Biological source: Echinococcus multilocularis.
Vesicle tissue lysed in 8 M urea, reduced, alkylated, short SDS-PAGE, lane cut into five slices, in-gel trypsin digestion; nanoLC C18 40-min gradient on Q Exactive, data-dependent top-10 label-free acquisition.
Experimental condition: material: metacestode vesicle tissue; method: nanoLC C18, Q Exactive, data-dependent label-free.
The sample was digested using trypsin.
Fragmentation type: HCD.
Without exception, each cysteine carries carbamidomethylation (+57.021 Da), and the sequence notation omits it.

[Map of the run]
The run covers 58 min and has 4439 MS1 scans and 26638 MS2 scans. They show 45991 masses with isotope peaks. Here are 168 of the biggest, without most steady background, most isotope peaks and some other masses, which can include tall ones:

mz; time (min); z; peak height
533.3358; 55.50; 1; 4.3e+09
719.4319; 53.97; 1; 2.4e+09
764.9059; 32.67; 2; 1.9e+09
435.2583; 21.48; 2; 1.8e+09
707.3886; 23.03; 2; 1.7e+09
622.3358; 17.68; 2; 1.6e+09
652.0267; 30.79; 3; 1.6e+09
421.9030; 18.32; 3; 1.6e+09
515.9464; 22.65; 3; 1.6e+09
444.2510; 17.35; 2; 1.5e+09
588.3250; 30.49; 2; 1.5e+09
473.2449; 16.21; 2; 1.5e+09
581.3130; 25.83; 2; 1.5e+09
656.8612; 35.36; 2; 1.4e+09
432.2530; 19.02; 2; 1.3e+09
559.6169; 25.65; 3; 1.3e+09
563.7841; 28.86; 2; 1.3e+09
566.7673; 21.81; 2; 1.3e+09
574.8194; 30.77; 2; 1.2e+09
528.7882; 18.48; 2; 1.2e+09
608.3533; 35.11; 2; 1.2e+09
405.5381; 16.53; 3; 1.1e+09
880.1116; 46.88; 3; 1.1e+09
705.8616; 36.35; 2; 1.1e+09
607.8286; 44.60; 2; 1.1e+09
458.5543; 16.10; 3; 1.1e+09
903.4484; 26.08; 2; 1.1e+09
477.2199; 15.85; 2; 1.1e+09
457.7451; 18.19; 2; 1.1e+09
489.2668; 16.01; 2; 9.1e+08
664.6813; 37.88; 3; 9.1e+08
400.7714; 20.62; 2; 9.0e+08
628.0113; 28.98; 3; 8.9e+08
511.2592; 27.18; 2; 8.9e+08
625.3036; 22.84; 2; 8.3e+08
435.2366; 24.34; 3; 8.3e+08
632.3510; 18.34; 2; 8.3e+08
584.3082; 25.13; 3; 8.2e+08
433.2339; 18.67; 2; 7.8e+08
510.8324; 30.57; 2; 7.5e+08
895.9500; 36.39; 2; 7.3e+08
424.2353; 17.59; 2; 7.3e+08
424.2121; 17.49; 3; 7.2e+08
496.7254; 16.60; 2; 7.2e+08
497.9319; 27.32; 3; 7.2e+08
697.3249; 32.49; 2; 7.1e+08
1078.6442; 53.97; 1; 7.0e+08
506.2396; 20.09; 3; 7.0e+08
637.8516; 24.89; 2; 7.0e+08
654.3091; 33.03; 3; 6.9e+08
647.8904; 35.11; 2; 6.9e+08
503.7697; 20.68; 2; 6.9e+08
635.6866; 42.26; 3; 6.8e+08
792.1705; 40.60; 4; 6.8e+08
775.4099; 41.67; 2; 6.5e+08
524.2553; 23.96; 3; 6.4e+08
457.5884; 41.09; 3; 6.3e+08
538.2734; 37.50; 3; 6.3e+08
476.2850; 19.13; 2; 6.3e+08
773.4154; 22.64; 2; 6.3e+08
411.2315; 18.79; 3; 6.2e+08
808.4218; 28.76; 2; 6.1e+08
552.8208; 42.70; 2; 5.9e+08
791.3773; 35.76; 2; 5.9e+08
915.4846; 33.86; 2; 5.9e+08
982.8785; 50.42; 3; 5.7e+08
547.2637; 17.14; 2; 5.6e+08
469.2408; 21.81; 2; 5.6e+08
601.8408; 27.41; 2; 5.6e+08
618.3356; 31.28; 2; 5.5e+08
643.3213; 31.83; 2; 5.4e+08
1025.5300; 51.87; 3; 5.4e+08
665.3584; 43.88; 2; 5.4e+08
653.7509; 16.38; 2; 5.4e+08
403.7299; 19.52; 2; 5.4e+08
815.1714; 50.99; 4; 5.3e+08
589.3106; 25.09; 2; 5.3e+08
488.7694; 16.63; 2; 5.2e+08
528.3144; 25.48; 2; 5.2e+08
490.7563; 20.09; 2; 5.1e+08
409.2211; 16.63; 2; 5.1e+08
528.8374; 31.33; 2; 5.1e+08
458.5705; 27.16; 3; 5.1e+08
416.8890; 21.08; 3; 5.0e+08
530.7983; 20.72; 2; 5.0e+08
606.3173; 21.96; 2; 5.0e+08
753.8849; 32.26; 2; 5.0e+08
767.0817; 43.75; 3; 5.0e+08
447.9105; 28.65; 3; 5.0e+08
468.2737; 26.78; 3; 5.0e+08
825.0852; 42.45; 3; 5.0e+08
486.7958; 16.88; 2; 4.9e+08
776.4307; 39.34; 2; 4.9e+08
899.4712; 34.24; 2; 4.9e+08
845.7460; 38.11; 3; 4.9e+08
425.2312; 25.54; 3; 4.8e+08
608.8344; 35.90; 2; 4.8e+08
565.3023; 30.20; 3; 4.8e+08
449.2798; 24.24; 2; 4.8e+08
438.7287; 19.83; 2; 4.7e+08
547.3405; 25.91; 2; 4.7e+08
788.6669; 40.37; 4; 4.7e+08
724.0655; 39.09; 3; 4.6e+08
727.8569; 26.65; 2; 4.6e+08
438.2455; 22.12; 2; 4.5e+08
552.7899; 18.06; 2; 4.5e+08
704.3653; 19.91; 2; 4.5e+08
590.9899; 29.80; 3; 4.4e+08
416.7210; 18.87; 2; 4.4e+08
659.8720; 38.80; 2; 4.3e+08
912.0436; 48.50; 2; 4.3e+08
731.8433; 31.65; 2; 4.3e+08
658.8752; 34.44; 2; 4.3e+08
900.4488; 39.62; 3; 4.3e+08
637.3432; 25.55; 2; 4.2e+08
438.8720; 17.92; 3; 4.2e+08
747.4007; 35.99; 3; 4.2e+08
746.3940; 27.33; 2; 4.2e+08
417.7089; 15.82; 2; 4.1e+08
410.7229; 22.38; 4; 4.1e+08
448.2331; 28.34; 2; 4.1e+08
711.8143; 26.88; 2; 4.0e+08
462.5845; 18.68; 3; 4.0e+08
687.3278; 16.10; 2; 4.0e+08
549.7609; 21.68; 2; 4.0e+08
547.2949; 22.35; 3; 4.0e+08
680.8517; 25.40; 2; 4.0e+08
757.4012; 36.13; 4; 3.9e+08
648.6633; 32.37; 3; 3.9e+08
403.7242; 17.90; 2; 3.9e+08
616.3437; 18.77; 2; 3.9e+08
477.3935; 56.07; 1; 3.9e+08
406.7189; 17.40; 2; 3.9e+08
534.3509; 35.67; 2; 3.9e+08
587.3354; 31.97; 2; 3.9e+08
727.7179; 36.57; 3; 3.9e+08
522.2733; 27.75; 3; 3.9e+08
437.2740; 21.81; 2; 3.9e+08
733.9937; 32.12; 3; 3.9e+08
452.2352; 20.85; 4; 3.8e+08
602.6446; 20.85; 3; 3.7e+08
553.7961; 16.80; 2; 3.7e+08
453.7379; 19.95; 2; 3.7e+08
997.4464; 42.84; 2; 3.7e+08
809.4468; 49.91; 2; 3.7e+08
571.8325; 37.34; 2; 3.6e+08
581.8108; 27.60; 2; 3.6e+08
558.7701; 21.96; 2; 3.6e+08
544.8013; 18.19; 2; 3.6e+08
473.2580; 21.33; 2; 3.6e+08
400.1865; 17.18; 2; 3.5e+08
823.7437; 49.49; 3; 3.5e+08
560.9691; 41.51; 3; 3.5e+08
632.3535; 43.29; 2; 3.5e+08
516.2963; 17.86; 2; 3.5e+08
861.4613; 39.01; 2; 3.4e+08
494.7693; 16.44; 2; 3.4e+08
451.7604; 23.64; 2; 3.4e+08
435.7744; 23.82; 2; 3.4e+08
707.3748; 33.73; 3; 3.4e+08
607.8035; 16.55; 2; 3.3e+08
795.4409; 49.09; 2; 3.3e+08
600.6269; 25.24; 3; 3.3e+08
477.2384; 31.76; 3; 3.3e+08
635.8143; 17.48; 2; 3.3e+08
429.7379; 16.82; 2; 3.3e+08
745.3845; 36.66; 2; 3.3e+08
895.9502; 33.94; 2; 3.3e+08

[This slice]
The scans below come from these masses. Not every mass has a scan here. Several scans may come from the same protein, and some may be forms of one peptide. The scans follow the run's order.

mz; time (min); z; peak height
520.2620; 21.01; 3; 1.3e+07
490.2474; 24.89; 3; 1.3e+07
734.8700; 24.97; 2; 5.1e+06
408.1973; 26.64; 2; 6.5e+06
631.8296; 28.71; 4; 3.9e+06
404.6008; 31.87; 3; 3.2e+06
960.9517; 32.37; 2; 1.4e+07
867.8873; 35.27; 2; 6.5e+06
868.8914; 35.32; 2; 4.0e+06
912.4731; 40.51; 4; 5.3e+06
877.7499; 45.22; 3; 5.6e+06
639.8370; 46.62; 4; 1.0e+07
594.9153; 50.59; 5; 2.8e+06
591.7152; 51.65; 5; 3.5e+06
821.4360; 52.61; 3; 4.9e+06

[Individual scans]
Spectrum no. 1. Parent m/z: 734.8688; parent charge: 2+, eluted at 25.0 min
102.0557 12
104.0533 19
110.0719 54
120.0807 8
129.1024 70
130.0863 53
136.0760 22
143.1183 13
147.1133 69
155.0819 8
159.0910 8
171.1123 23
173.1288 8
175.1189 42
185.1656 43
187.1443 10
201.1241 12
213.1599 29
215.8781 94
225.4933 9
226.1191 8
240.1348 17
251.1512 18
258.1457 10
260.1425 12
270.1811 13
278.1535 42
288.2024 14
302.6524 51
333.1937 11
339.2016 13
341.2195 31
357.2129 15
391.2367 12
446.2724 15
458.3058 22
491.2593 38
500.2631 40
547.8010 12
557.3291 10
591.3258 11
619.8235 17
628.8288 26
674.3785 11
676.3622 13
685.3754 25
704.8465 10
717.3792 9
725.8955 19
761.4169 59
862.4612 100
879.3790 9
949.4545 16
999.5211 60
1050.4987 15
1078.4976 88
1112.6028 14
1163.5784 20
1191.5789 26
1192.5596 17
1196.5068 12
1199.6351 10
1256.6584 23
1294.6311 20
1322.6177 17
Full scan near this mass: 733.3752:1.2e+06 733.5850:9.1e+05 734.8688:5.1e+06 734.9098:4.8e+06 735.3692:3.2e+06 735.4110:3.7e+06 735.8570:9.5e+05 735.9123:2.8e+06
Peak labels: 147.11 -> y1; 278.15 -> y2; 391.24 -> y3; 171.11 -> b2; 258.15 -> b3; 949.45 -> b9; 1078.50 -> b10; 1191.58 -> b11; 1322.62 -> b12; 129.10 -> y1-H2O; 130.09 -> y1-NH3; 260.14 -> y2-H2O; 240.13 -> b3-H2O; 143.12 -> a2; 1050.50 -> a10; 1163.58 -> a11; 1294.63 -> a12; 102.06 -> E immonium; 104.05 -> M immonium; 136.08 -> Y immonium
Rank 1: VASRPGMYSELMK
Posterior probability: 99%
Alternatives: none found
From: Lanc protein (EmuJ_001073250, A0A068YE30)
Looks chimeric with: VLGSLHTSSEAVLR [z=2] - 175.12 -> y1; 213.16 -> b2; 270.18 -> b3; 288.20 -> y2; 357.21 -> b4; 458.31 -> y4; 674.38 -> y6; 761.42 -> y7; 862.46 -> y8; 999.52 -> y9; 1112.60 -> y10; 1199.64 -> y11; 1256.66 -> y12

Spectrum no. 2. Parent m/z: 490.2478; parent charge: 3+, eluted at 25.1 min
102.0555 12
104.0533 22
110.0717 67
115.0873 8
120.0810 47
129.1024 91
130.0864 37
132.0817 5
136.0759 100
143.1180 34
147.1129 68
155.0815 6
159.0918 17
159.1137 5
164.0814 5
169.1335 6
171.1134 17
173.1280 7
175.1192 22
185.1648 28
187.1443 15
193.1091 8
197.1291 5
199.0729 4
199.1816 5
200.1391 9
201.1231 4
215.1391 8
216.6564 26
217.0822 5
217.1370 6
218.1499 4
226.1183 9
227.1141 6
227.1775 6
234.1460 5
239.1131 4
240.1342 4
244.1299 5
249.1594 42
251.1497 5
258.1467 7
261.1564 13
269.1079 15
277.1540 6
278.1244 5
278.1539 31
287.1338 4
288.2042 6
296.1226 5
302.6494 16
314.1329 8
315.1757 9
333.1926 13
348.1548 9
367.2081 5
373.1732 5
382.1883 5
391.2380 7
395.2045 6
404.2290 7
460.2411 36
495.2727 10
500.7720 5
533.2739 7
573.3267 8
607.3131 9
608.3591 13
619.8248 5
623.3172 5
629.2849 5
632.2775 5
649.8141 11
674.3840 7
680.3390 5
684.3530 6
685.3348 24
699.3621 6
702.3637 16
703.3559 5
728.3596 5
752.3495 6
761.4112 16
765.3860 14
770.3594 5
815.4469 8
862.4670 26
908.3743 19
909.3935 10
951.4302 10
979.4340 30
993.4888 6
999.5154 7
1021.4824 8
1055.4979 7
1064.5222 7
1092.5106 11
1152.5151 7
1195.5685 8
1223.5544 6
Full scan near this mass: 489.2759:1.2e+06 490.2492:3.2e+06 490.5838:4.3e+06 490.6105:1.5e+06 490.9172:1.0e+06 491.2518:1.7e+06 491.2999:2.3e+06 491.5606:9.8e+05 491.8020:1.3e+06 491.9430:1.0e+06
Same neutral mass as scan 1, in a different charge state and at about the same time. Shared peaks include scan 1's b2, b3, y1, y2 and y3.
Peak labels: 147.11 -> y1; 278.15 -> y2; 391.24 -> y3; 607.31 -> y5; 1055.50 -> y9; 649.81 -> y11^2; 685.33 -> y12^2; 171.11 -> b2; 258.15 -> b3; 699.36 -> b7; 129.10 -> y1-H2O; 130.09 -> y1-NH3; 240.13 -> b3-H2O; 143.12 -> a2; 315.18 -> internal ASR; 102.06 -> E immonium; 104.05 -> M immonium; 136.08 -> Y immonium
Rank 1: VASRPGMYSELMK
Posterior probability: 99%
Alternatives: none found
From: Lanc protein (EmuJ_001073250, A0A068YE30)
Looks chimeric with: YLELPSEK [z=2] - 277.15 -> b2; 460.24 -> y4; 573.33 -> y5; 702.36 -> y6; 815.45 -> y7

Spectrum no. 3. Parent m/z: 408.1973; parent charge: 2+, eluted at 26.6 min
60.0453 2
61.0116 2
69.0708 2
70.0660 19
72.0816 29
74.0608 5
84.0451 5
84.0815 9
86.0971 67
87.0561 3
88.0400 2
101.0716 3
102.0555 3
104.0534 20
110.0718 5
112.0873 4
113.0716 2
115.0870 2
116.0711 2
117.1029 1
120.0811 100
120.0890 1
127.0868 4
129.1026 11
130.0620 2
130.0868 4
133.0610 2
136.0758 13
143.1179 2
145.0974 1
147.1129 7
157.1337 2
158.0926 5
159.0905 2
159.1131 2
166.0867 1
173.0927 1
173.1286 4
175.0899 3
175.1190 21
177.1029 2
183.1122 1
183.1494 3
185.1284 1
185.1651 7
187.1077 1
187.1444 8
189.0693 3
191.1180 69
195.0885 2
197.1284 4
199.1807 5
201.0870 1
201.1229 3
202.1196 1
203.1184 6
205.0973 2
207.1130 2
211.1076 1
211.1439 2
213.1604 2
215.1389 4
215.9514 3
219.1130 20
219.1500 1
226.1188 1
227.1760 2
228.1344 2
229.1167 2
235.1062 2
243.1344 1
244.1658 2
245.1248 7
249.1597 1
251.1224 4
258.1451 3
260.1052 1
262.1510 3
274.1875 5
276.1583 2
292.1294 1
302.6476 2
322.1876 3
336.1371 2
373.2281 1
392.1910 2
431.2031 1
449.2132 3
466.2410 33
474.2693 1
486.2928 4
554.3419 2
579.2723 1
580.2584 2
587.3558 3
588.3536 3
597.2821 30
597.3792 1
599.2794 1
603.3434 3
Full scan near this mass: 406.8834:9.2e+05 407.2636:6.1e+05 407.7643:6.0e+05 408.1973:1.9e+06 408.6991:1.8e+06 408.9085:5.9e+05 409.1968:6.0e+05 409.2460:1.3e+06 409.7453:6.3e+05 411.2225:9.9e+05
Peak labels: 175.12 -> y1; 262.15 -> y2; 466.24 -> y4; 597.28 -> y5; 219.11 -> b2; 158.09 -> y1-NH3; 245.12 -> y2-NH3; 392.19 -> y3-NH3; 449.21 -> y4-NH3; 579.27 -> y5-H2O; 580.26 -> y5-NH3; 191.12 -> a2; 177.10 -> internal GF-CO; 189.07 -> internal MG; 205.10 -> internal GF; 207.11 -> internal FS-CO; 235.11 -> internal FS; 292.13 -> internal GFS; 336.14 -> internal FMG; 60.05 -> S immonium; 104.05 -> M immonium; 112.09 -> R-NH3 immonium; 120.08 -> F immonium
Rank 1: AFMGFSR
Posterior probability: 90%
Alternatives: none found
From: Lanc protein (EmuJ_001073250, A0A068YE30)

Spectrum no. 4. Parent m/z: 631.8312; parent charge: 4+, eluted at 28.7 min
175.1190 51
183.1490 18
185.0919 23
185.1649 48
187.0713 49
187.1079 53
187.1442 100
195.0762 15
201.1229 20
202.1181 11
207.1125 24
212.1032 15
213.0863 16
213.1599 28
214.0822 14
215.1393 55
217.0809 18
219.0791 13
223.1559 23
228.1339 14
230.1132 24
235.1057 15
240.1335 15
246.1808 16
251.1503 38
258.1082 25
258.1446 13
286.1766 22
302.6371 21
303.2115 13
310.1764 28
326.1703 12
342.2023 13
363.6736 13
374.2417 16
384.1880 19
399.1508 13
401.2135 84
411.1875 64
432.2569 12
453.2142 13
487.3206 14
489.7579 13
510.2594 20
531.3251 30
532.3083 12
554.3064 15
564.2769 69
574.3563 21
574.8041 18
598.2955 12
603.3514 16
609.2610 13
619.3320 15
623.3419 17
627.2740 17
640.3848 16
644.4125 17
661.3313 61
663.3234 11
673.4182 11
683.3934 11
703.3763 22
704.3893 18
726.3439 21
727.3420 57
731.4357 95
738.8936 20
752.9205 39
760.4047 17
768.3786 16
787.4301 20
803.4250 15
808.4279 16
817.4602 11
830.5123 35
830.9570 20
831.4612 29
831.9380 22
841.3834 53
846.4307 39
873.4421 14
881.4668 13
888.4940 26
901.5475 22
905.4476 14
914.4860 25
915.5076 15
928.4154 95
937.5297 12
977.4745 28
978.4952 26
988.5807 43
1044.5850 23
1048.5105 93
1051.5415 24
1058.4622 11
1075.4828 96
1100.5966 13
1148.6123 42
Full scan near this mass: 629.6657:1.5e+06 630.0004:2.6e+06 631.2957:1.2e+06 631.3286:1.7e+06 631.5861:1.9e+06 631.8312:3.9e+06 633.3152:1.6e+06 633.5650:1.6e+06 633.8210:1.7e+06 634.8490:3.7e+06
Peak labels: 246.18 -> y2; 374.24 -> y4; 487.32 -> y5; 937.53 -> y9; 1100.60 -> y10; 619.33 -> y11^2; 704.39 -> y13^2; 752.92 -> y14^2; 881.47 -> y16^2; 251.15 -> b2; 661.33 -> b6; 760.40 -> b7; 808.43 -> y15-H2O^2; 223.16 -> a2
Rank 1: HLPPSEVQEPGLHYHEAILGAVK isolated at M+3
Posterior probability: 65%
Alternatives: HLPPSEVQ(deam)EPGLHYHEAILGAVK isolated at M+2 - 25%
The 1 Da shift has two readings: isotope or deamidation.
From: phosphatidylserine decarboxylase (EmuJ_001170700, A0A068XY38)

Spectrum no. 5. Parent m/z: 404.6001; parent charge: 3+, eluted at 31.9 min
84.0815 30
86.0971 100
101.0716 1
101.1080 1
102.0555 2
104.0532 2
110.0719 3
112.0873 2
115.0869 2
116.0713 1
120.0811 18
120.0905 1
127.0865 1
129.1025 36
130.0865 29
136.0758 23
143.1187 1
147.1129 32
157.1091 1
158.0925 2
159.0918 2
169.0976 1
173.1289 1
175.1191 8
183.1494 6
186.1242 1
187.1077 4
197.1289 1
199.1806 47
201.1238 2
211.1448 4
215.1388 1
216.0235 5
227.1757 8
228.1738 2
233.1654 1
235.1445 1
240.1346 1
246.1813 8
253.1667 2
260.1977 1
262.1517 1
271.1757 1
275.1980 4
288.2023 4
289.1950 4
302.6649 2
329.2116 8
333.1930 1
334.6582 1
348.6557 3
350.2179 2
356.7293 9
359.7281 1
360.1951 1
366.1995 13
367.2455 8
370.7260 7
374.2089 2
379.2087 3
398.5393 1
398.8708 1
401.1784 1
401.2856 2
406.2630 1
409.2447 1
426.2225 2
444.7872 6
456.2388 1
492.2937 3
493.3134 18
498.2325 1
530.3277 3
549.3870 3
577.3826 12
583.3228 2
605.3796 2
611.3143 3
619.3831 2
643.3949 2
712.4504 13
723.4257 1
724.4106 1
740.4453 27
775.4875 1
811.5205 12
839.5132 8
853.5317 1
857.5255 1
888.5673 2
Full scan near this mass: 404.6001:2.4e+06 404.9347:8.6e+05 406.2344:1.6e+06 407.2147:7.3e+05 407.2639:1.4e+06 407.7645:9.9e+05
Peak labels: 147.11 -> y1; 246.18 -> y2; 409.24 -> y3; 619.38 -> y5; 775.49 -> y6; 888.57 -> y7; 444.79 -> y7^2; 493.31 -> y8^2; 329.21 -> y8^3; 227.18 -> b2; 129.10 -> y1-H2O; 130.09 -> y1-NH3; 288.20 -> b5-H2O^2; 199.18 -> a2; 183.15 -> internal LP-CO; 211.14 -> internal LP; 367.25 -> internal PLR; 374.21 -> internal PLY; 577.38 -> internal PLRPL; 740.45 -> internal PLRPLY; 84.08 -> K-NH3 immonium; 86.10 -> L/I immonium; 101.11 -> K immonium; 112.09 -> R-NH3 immonium; 136.08 -> Y immonium
Rank 1: LLPLRPLYVK
Posterior probability: 99%
Alternatives: none found
From: phosphatidylserine decarboxylase (EmuJ_001170700, A0A068XY38)

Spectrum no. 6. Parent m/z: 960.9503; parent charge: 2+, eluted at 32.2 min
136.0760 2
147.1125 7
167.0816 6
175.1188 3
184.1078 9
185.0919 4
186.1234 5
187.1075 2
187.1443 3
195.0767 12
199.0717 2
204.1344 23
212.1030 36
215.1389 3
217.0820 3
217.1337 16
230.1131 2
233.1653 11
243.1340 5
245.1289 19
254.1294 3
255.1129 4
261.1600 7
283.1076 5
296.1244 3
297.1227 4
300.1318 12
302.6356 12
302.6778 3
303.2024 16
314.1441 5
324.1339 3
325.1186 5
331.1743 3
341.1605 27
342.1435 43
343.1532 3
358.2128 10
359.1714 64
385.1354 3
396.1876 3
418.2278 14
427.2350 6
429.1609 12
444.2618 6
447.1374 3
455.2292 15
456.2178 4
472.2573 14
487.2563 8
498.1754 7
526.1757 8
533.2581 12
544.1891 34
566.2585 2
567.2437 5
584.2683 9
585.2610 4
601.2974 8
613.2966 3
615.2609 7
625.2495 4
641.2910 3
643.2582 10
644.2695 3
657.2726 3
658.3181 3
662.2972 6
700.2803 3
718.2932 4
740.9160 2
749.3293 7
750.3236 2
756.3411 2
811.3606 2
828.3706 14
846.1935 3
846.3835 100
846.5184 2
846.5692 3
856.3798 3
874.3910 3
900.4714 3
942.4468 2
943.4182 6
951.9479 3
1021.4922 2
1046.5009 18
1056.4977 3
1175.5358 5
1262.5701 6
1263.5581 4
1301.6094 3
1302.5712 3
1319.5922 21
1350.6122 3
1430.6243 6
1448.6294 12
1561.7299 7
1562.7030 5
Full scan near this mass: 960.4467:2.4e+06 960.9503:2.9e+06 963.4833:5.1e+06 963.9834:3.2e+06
Peak labels: 147.11 -> y1; 204.13 -> y2; 303.20 -> y3; 418.23 -> y4; 533.26 -> y5; 662.30 -> y6; 749.33 -> y7; 846.38 -> y8; 1046.50 -> y10; 1175.54 -> y11; 1262.57 -> y12; 1319.59 -> y13; 1448.63 -> y14; 1561.73 -> y15; 212.10 -> b2; 359.17 -> b3; 472.26 -> b4; 601.30 -> b5; 658.32 -> b6; 874.39 -> b8; 186.12 -> y2-H2O; 187.11 -> y2-NH3; 828.37 -> y8-H2O; 942.45 -> y9-NH3; 1302.57 -> y13-NH3; 1430.62 -> y14-H2O; 195.08 -> b2-NH3; 341.16 -> b3-H2O; 342.14 -> b3-NH3; 455.23 -> b4-NH3; 584.27 -> b5-NH3; 641.29 -> b6-NH3; 856.38 -> b8-H2O; 943.42 -> b9-H2O; 1056.50 -> b10-H2O; 184.11 -> a2; 331.17 -> a3; 444.26 -> a4; 167.08 -> internal PS-H2O; 185.09 -> internal PS; 199.07 -> internal SE-H2O; 215.14 -> internal LE-CO; 217.08 -> internal SE; 217.13 -> internal PF-CO; 233.17 -> internal FL-CO; 243.13 -> internal LE; 245.13 -> internal PF; 261.16 -> internal FL; 358.21 -> internal PFL; 429.16 -> internal PSED; 447.14 -> internal SEDD; 487.26 -> internal PFLE; 544.19 -> internal PSEDD; 643.26 -> internal PSEDDV
Rank 1: NPFLEGSESLPSEDDVGK isolated at M+1
Posterior probability: 99%
Alternatives: none found
From: Lanc protein (EmuJ_001073250, A0A068YE30)

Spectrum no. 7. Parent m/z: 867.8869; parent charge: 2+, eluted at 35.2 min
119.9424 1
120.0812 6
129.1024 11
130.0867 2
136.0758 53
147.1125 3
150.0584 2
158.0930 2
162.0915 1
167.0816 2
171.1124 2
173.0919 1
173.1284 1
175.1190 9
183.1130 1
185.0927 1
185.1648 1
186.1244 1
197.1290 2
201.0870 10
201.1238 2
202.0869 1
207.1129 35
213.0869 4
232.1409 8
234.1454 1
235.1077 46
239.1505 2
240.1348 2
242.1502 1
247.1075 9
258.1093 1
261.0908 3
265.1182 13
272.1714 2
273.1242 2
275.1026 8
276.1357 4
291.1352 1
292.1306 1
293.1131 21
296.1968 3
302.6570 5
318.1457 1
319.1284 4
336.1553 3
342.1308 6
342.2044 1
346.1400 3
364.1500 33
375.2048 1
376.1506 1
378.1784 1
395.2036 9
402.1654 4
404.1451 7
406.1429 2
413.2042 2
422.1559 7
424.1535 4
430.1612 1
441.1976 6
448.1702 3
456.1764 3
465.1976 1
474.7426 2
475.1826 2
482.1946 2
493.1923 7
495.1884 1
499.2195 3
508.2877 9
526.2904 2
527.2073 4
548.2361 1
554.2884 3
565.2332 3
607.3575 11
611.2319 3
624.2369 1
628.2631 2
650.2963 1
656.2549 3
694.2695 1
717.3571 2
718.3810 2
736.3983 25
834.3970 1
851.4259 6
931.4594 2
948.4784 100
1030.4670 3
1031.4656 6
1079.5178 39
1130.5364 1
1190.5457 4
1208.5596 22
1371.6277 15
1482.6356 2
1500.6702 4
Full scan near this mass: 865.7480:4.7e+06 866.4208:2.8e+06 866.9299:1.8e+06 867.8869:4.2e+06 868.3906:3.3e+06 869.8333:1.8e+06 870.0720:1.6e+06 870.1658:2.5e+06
Peak labels: 175.12 -> y1; 232.14 -> y2; 395.20 -> y3; 508.29 -> y4; 607.36 -> y5; 736.40 -> y6; 851.43 -> y7; 948.48 -> y8; 474.74 -> y8^2; 1079.52 -> y9; 1208.56 -> y10; 1371.63 -> y11; 1500.67 -> y12; 235.11 -> b2; 364.15 -> b3; 656.25 -> b5; 158.09 -> y1-NH3; 378.18 -> y3-NH3; 718.38 -> y6-H2O; 834.40 -> y7-NH3; 931.46 -> y8-NH3; 1190.55 -> y10-H2O; 346.14 -> b3-H2O; 207.11 -> a2; 336.16 -> a3; 628.26 -> a5; 173.09 -> internal AE-CO; 185.09 -> internal PD-CO; 201.09 -> internal AE; 213.09 -> internal PD; 261.09 -> internal EM; 265.12 -> internal EY-CO; 275.10 -> internal EY-H2O; 293.11 -> internal EY; 342.13 -> internal PDE; 342.20 -> internal EVL; 404.15 -> internal EYE-H2O; 406.14 -> internal YEM-H2O; 422.16 -> internal EYE; 424.15 -> internal YEM; 441.20 -> internal PDEV; 493.19 -> internal AEYE; 136.08 -> Y immonium
Rank 1: YAEYEMPDEVLYGR
Posterior probability: 99%
Alternatives: none found
From: Lanc protein (EmuJ_001073250, A0A068YE30)

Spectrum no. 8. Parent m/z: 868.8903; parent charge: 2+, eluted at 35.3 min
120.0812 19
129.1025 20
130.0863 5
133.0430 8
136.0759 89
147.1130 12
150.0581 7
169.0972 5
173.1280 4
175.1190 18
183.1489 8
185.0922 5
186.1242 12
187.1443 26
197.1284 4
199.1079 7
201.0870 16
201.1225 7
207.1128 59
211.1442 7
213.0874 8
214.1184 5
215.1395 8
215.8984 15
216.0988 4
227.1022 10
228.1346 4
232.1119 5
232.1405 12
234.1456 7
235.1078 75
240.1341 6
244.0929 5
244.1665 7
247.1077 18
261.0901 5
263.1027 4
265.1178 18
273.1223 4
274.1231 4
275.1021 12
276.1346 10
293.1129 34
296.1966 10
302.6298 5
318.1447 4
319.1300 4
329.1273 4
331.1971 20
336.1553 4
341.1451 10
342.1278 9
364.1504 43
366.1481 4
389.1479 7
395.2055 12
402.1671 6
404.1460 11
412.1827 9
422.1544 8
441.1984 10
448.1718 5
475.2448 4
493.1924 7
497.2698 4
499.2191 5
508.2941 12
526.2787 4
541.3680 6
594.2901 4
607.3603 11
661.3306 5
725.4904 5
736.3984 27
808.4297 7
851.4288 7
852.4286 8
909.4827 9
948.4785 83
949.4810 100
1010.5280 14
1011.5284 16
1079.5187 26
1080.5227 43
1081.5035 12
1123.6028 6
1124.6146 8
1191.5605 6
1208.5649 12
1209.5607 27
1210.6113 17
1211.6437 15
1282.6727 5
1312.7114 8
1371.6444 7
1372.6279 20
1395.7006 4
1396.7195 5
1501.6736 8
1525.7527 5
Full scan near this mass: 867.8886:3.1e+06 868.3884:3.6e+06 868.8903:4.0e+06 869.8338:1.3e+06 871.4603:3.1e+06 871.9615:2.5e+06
Peak labels: 175.12 -> y1; 232.14 -> y2; 395.21 -> y3; 607.36 -> y5; 736.40 -> y6; 851.43 -> y7; 948.48 -> y8; 1079.52 -> y9; 1208.56 -> y10; 235.11 -> b2; 364.15 -> b3; 207.11 -> a2; 336.16 -> a3; 342.13 -> internal PDE; 404.15 -> internal EYE-H2O; 422.15 -> internal EYE; 441.20 -> internal PDEV; 493.19 -> internal AEYE; 136.08 -> Y immonium; 852.43 -> y7+i; 949.48 -> y8+i; 1080.52 -> y9+i; 1209.56 -> y10+i
Rank 1: YAEYEMPDEVLYGR isolated at M+2
Posterior probability: 99%
Alternatives: none found
From: Lanc protein (EmuJ_001073250, A0A068YE30)

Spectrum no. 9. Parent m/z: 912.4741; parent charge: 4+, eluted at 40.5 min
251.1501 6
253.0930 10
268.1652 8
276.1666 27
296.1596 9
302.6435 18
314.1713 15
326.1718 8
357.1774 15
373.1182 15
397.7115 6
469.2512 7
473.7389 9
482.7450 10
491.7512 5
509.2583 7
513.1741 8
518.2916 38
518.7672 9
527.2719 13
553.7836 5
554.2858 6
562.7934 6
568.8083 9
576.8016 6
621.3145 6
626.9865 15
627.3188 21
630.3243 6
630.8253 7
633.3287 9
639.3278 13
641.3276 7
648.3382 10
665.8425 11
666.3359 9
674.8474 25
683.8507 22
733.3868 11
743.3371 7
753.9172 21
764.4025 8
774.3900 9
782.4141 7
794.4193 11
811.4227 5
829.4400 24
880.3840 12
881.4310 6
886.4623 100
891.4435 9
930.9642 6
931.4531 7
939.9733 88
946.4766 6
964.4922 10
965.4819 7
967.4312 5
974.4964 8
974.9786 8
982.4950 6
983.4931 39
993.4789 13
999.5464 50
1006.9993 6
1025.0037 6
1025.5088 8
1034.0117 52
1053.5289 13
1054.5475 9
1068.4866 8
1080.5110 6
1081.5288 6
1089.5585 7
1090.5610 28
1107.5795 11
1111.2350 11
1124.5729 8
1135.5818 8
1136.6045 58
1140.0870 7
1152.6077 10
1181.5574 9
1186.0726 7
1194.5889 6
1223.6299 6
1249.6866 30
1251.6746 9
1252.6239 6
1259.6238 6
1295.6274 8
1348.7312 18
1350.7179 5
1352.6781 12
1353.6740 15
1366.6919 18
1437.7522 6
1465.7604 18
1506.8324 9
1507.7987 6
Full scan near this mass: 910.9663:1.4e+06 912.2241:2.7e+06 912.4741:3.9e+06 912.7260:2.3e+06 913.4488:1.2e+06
Peak labels: 276.17 -> y2; 518.29 -> y4; 829.44 -> y7; 886.46 -> y8; 999.55 -> y9; 1136.60 -> y10; 568.81 -> y10^2; 1249.69 -> y11; 1506.83 -> y14; 753.92 -> y14^2; 811.42 -> y15^2; 891.44 -> y16^2; 939.97 -> y17^2; 626.99 -> y17^3; 983.49 -> y18^2; 1034.01 -> y19^2; 1090.56 -> y20^2; 1140.09 -> y21^2; 1111.24 -> y31^3; 314.17 -> b3; 782.41 -> b7; 1107.58 -> b10; 554.29 -> b10^2; 648.34 -> b12^2; 1366.69 -> b13; 683.85 -> b13^2; 1465.76 -> b14; 733.39 -> b14^2; 930.96 -> y17-H2O^2; 931.45 -> y17-NH3^2; 974.98 -> y18-NH3^2; 1025.00 -> y19-H2O^2; 1025.51 -> y19-NH3^2; 296.16 -> b3-H2O; 764.40 -> b7-H2O; 1089.56 -> b10-H2O; 639.33 -> b12-H2O^2; 674.85 -> b13-H2O^2; 251.15 -> internal LH; 268.17 -> internal LGP; 326.17 -> internal PLD; 373.12 -> internal PCD; 469.25 -> internal PNTR; 627.32 -> y17^3+i
Rank 1: ELAPNTRPLDSTAVITSPCDGTVLHLGPVDLETR isolated at M+2
Posterior probability: 99%
Alternatives: none found
From: phosphatidylserine decarboxylase (EmuJ_001170700, A0A068XY38)

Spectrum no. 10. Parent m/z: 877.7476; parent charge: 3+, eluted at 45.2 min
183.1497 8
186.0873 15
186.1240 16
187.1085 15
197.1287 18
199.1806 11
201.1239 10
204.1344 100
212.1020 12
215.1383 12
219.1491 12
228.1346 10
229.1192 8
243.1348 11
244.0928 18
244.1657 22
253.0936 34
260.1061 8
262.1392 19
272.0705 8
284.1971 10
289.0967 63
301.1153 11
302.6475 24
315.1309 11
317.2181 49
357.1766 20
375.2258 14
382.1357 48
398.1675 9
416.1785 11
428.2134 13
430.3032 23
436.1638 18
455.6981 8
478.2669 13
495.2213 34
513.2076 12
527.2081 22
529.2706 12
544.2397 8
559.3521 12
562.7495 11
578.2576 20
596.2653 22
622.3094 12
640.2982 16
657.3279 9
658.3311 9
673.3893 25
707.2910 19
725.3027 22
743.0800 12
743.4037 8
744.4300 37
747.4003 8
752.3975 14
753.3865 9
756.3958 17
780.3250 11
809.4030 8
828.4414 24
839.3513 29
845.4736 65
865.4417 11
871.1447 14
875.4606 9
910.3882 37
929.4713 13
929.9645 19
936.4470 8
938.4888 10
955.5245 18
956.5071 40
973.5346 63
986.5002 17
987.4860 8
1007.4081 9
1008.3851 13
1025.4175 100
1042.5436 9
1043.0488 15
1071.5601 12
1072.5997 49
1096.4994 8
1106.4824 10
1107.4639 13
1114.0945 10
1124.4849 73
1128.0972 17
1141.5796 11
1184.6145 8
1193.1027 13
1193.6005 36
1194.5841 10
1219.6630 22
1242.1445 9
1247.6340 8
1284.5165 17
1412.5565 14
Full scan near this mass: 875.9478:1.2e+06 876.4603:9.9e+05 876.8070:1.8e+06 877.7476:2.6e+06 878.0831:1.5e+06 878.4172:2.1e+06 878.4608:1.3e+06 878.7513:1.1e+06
Peak labels: 204.13 -> y2; 317.22 -> y3; 430.30 -> y4; 559.35 -> y5; 673.39 -> y6; 744.43 -> y7; 845.47 -> y8; 973.53 -> y9; 1072.60 -> y10; 1219.66 -> y11; 253.09 -> b2; 382.14 -> b3; 495.22 -> b4; 596.27 -> b5; 725.30 -> b6; 839.35 -> b7; 910.39 -> b8; 455.70 -> b8^2; 1025.42 -> b9; 513.21 -> b9^2; 1124.48 -> b10; 562.75 -> b10^2; 1284.52 -> b11; 1412.56 -> b12; 780.33 -> b13^2; 186.12 -> y2-H2O; 187.11 -> y2-NH3; 828.44 -> y8-NH3; 955.52 -> y9-H2O; 956.51 -> y9-NH3; 478.27 -> y9-H2O^2; 578.26 -> b5-H2O; 707.29 -> b6-H2O; 1007.41 -> b9-H2O; 1008.39 -> b9-NH3; 1106.48 -> b10-H2O; 1107.46 -> b10-NH3; 186.09 -> internal NA; 197.13 -> internal LT-H2O; 215.14 -> internal LT; 228.13 -> internal VQ; 243.13 -> internal EL; 244.09 -> internal EN; 260.11 -> internal VC; 284.20 -> internal LIG; 289.10 -> internal CQ; 301.12 -> internal NAD; 315.13 -> internal ENA; 357.18 -> internal NEL; 416.18 -> internal TENA; 428.21 -> internal ANEL; 436.16 -> internal CQF
Rank 1: DHELTENADVCQFVQTANELIGK
Posterior probability: 99%
Alternatives: none found
From: Lanc protein (EmuJ_001073250, A0A068YE30)

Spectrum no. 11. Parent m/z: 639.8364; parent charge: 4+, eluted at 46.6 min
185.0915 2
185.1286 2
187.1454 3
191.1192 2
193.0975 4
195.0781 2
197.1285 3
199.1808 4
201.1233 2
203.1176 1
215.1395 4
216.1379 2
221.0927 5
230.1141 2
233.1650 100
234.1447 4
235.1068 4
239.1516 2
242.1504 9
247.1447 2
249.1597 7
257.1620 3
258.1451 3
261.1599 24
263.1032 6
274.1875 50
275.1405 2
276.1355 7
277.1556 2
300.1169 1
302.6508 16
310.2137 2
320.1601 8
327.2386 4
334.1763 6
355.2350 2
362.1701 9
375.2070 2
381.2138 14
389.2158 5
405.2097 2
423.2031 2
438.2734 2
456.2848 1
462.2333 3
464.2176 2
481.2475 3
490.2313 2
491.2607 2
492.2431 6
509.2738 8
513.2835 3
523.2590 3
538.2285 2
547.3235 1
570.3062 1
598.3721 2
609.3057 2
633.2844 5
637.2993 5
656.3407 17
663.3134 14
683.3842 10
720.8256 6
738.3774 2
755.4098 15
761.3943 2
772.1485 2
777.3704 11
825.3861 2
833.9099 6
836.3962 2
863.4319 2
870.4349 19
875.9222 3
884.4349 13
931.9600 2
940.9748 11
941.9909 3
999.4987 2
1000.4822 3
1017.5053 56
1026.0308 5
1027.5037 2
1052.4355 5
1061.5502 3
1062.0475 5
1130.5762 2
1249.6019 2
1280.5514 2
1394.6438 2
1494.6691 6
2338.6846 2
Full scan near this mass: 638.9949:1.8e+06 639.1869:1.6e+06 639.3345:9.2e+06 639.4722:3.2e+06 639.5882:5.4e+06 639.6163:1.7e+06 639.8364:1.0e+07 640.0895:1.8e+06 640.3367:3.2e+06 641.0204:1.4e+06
Peak labels: 274.19 -> y2; 389.22 -> y3; 633.28 -> y5; 1017.51 -> y8; 663.31 -> y11^2; 720.83 -> y12^2; 777.37 -> y13^2; 833.91 -> y14^2; 884.43 -> y15^2; 940.97 -> y16^2; 1061.55 -> y19^2; 320.16 -> b3; 257.16 -> y2-NH3; 875.92 -> y15-NH3^2; 242.15 -> internal LAG; 334.18 -> internal GYL; 355.24 -> internal LAGI; 1062.05 -> y19^2+i
Rank 1: VGYLAGILTLLDNGHRIDEDDVR isolated at M+2
Posterior probability: 99%
Alternatives: none found
From: Lanc protein (EmuJ_001073250, A0A068YE30)

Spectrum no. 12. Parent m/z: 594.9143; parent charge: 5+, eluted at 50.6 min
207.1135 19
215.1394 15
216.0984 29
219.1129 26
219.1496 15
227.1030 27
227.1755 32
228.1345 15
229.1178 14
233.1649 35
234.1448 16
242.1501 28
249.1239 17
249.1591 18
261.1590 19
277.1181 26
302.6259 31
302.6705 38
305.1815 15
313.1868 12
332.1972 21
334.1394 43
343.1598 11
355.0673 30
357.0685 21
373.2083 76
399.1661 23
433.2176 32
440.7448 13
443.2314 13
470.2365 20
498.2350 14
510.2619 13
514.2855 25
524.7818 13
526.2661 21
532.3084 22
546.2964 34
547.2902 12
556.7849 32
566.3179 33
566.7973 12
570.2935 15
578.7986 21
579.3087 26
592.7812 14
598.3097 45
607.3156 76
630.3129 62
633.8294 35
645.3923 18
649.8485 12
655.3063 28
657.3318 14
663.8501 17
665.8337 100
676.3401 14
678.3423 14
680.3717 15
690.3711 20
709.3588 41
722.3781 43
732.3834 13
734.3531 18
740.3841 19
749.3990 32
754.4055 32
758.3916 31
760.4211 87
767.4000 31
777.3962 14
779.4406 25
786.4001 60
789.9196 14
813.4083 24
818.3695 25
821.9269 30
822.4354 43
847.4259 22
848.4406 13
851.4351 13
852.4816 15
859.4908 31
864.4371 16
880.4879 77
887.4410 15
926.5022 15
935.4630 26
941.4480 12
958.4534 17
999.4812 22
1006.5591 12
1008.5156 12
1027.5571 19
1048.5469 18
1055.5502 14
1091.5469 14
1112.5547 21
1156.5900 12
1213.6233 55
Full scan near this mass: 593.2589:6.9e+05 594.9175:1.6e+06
Peak labels: 373.21 -> y3; 510.26 -> y4; 813.41 -> y6; 999.48 -> y8; 1112.55 -> y9; 556.78 -> y9^2; 630.31 -> y10^2; 665.83 -> y11^2; 722.38 -> y12^2; 786.40 -> y14^2; 821.93 -> y15^2; 470.24 -> b4; 680.37 -> b6; 767.40 -> b7; 880.49 -> b8; 440.74 -> b8^2; 1027.56 -> b9; 514.29 -> b9^2; 1156.59 -> b10; 578.80 -> b10^2; 1213.62 -> b11; 607.32 -> b11^2; 663.85 -> b12^2; 864.44 -> y7-CH4SO; 1048.55 -> y9-CH4SO; 524.78 -> y9-CH4SO^2; 633.83 -> y11-CH4SO^2; 657.33 -> y11-NH3^2; 777.40 -> y14-H2O^2; 789.92 -> y15-CH4SO^2; 749.40 -> b7-H2O; 570.29 -> b10-NH3^2; 598.31 -> b11-H2O^2; 690.37 -> b13-H2O^2; 754.41 -> b15-H2O^2; 219.11 -> internal AF; 227.10 -> internal PE; 233.16 -> internal LF-CO; 242.15 -> internal GLA; 249.12 -> internal FE-CO; 261.16 -> internal LF; 277.12 -> internal FE; 313.19 -> internal LAGA; 332.20 -> internal IAF; 334.14 -> internal FEG; 822.44 -> y15^2+i
Rank 1: TPDRPLSLFEGLAGAIAFLADM(ox)RHPEK isolated at M+2
Posterior probability: 99%
Alternatives: none found
From: Lanc protein (EmuJ_001073250, A0A068YE30)

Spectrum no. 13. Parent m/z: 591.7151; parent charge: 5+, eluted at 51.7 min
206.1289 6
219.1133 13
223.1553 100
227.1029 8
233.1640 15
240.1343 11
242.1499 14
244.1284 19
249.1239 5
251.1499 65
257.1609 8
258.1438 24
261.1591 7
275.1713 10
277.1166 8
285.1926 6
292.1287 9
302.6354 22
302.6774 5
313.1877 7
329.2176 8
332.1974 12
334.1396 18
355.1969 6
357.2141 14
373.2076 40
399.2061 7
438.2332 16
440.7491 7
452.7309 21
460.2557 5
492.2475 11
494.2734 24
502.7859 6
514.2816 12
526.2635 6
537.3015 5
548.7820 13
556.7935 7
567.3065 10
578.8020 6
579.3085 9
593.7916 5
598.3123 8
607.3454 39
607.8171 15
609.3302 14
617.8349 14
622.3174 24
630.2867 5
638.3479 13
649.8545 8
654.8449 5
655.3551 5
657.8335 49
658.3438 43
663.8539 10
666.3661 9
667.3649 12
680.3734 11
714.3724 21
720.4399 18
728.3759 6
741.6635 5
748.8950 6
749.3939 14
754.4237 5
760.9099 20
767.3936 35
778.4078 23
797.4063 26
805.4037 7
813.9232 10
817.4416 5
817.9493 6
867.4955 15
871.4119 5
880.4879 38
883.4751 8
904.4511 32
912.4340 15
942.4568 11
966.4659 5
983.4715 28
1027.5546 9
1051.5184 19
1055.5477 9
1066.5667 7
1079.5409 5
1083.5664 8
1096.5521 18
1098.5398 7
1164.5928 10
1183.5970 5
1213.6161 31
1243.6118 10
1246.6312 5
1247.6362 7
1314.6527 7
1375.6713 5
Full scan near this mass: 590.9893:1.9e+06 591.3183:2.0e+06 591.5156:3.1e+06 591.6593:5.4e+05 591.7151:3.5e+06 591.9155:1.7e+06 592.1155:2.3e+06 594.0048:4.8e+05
Peak labels: 373.21 -> y3; 666.37 -> y5; 797.41 -> y6; 399.21 -> y6^2; 912.43 -> y7; 983.47 -> y8; 1096.55 -> y9; 548.78 -> y9^2; 1243.61 -> y10; 622.32 -> y10^2; 1314.65 -> y11; 657.83 -> y11^2; 714.37 -> y12^2; 778.41 -> y14^2; 813.92 -> y15^2; 680.37 -> b6; 767.39 -> b7; 880.49 -> b8; 440.75 -> b8^2; 1027.55 -> b9; 514.28 -> b9^2; 578.80 -> b10^2; 1213.62 -> b11; 663.85 -> b12^2; 258.14 -> y2-H2O; 355.20 -> y3-H2O; 1079.54 -> y9-NH3; 805.40 -> y15-NH3^2; 749.39 -> b7-H2O; 598.31 -> b11-H2O^2; 654.84 -> b12-H2O^2; 242.15 -> internal GLA; 313.19 -> internal LAGA; 332.20 -> internal IAF; 334.14 -> internal FEG; 579.31 -> b10^2+i; 667.36 -> y5+i
Rank 1: TPDRPLSLFEGLAGAIAFLADMRHPEK isolated at M+2
Posterior probability: 99%
Alternatives: none found
From: Lanc protein (EmuJ_001073250, A0A068YE30)

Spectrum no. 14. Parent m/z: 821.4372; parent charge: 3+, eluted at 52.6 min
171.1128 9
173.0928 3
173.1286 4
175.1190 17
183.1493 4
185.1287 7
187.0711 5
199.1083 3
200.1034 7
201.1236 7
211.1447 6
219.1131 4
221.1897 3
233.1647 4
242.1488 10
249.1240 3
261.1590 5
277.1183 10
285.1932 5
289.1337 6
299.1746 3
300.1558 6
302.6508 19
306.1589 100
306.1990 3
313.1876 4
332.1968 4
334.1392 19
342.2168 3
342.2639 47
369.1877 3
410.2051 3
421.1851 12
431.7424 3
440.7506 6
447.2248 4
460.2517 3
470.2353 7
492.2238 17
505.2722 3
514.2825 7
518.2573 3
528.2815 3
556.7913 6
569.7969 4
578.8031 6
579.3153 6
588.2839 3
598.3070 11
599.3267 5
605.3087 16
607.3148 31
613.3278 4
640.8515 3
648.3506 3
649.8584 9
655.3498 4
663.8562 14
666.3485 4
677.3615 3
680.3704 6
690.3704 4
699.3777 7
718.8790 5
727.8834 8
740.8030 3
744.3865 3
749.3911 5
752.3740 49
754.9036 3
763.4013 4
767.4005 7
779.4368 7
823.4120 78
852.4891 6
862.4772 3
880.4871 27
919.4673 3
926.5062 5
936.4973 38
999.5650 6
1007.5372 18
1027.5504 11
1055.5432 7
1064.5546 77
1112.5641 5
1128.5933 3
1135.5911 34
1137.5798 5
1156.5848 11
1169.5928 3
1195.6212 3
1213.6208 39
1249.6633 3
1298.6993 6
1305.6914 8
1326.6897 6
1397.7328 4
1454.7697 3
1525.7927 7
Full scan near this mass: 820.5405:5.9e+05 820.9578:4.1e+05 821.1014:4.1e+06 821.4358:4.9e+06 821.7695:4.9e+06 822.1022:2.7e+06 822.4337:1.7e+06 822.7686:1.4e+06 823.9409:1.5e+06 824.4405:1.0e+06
Peak labels: 175.12 -> y1; 306.16 -> y2; 421.19 -> y3; 492.22 -> y4; 605.31 -> y5; 752.37 -> y6; 823.41 -> y7; 936.50 -> y8; 1007.54 -> y9; 1064.55 -> y10; 1135.59 -> y11; 1305.69 -> y13; 199.11 -> b2; 470.24 -> b4; 680.37 -> b6; 767.40 -> b7; 880.49 -> b8; 440.75 -> b8^2; 1027.55 -> b9; 514.28 -> b9^2; 1156.58 -> b10; 578.80 -> b10^2; 1213.62 -> b11; 607.31 -> b11^2; 1326.69 -> b12; 663.86 -> b12^2; 1397.73 -> b13; 699.38 -> b13^2; 1454.77 -> b14; 727.88 -> b14^2; 1525.79 -> b15; 763.40 -> b15^2; 289.13 -> y2-NH3; 588.28 -> y5-NH3; 919.47 -> y8-NH3; 749.39 -> b7-H2O; 862.48 -> b8-H2O; 431.74 -> b8-H2O^2; 505.27 -> b9-H2O^2; 569.80 -> b10-H2O^2; 1195.62 -> b11-H2O; 598.31 -> b11-H2O^2; 655.35 -> b12-NH3^2; 690.37 -> b13-H2O^2; 718.88 -> b14-H2O^2; 171.11 -> a2; 852.49 -> a8; 999.57 -> a9; 173.13 -> internal LS-CO; 183.15 -> internal PL-CO; 185.13 -> internal LA; 187.07 -> internal EG; 200.10 -> internal AGA; 201.12 -> internal LS; 211.14 -> internal PL; 219.11 -> internal AF; 233.16 -> internal LF-CO; 242.15 -> internal GLA; 249.12 -> internal FE-CO; 261.16 -> internal LF; 277.12 -> internal FE; 300.16 -> internal EGL; 313.19 -> internal LAGA; 332.20 -> internal IAF; 334.14 -> internal FEG; 369.19 -> internal PDR; 447.22 -> internal LFEG
Rank 1: TPDRPLSLFEGLAGAIAFLADMR isolated at M+1
Posterior probability: 99%
Alternatives: none found
From: Lanc protein (EmuJ_001073250, A0A068YE30)

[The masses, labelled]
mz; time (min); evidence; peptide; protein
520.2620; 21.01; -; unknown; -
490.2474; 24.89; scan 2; VASRPGMYSELMK; Lanc protein (A0A068YE30)
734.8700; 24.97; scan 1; VASRPGMYSELMK; Lanc protein (A0A068YE30)
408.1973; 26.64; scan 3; AFMGFSR; Lanc protein (A0A068YE30)
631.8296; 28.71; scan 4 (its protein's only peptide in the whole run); HLPPSEVQEPGLHYHEAILGAVK isolated at M+3 (uncertain); phosphatidylserine decarboxylase (A0A068XY38) (rests on one peptide)
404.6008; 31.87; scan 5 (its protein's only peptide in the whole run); LLPLRPLYVK; phosphatidylserine decarboxylase (A0A068XY38) (rests on one peptide)
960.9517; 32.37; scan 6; NPFLEGSESLPSEDDVGK isolated at M+1; Lanc protein (A0A068YE30)
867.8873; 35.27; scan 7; YAEYEMPDEVLYGR; Lanc protein (A0A068YE30)
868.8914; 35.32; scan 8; YAEYEMPDEVLYGR isolated at M+2; Lanc protein (A0A068YE30)
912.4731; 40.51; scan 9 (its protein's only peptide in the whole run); ELAPNTRPLDSTAVITSPCDGTVLHLGPVDLETR isolated at M+2; phosphatidylserine decarboxylase (A0A068XY38) (rests on one peptide)
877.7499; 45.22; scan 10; DHELTENADVCQFVQTANELIGK; Lanc protein (A0A068YE30)
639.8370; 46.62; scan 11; VGYLAGILTLLDNGHRIDEDDVR isolated at M+2; Lanc protein (A0A068YE30)
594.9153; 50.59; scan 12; TPDRPLSLFEGLAGAIAFLADM(ox)RHPEK isolated at M+2; Lanc protein (A0A068YE30)
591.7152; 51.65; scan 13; TPDRPLSLFEGLAGAIAFLADMRHPEK isolated at M+2; Lanc protein (A0A068YE30)
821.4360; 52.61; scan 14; TPDRPLSLFEGLAGAIAFLADMR isolated at M+1; Lanc protein (A0A068YE30)

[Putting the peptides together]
- Scans 1, 2, 3, 6, 7, 8, 10, 11, 12, 13 and 14: 8 peptides of Lanc protein (EmuJ_001073250, A0A068YE30). These scans cover residues 7-24, 72-94, 133-139, 143-179, 196-208 and 385-411 of its 418 residues.
- Scans 4, 5 and 9: 3 peptides of phosphatidylserine decarboxylase (EmuJ_001170700, A0A068XY38). These scans cover residues 143-176, 247-256 and 308-330 of its 379 residues.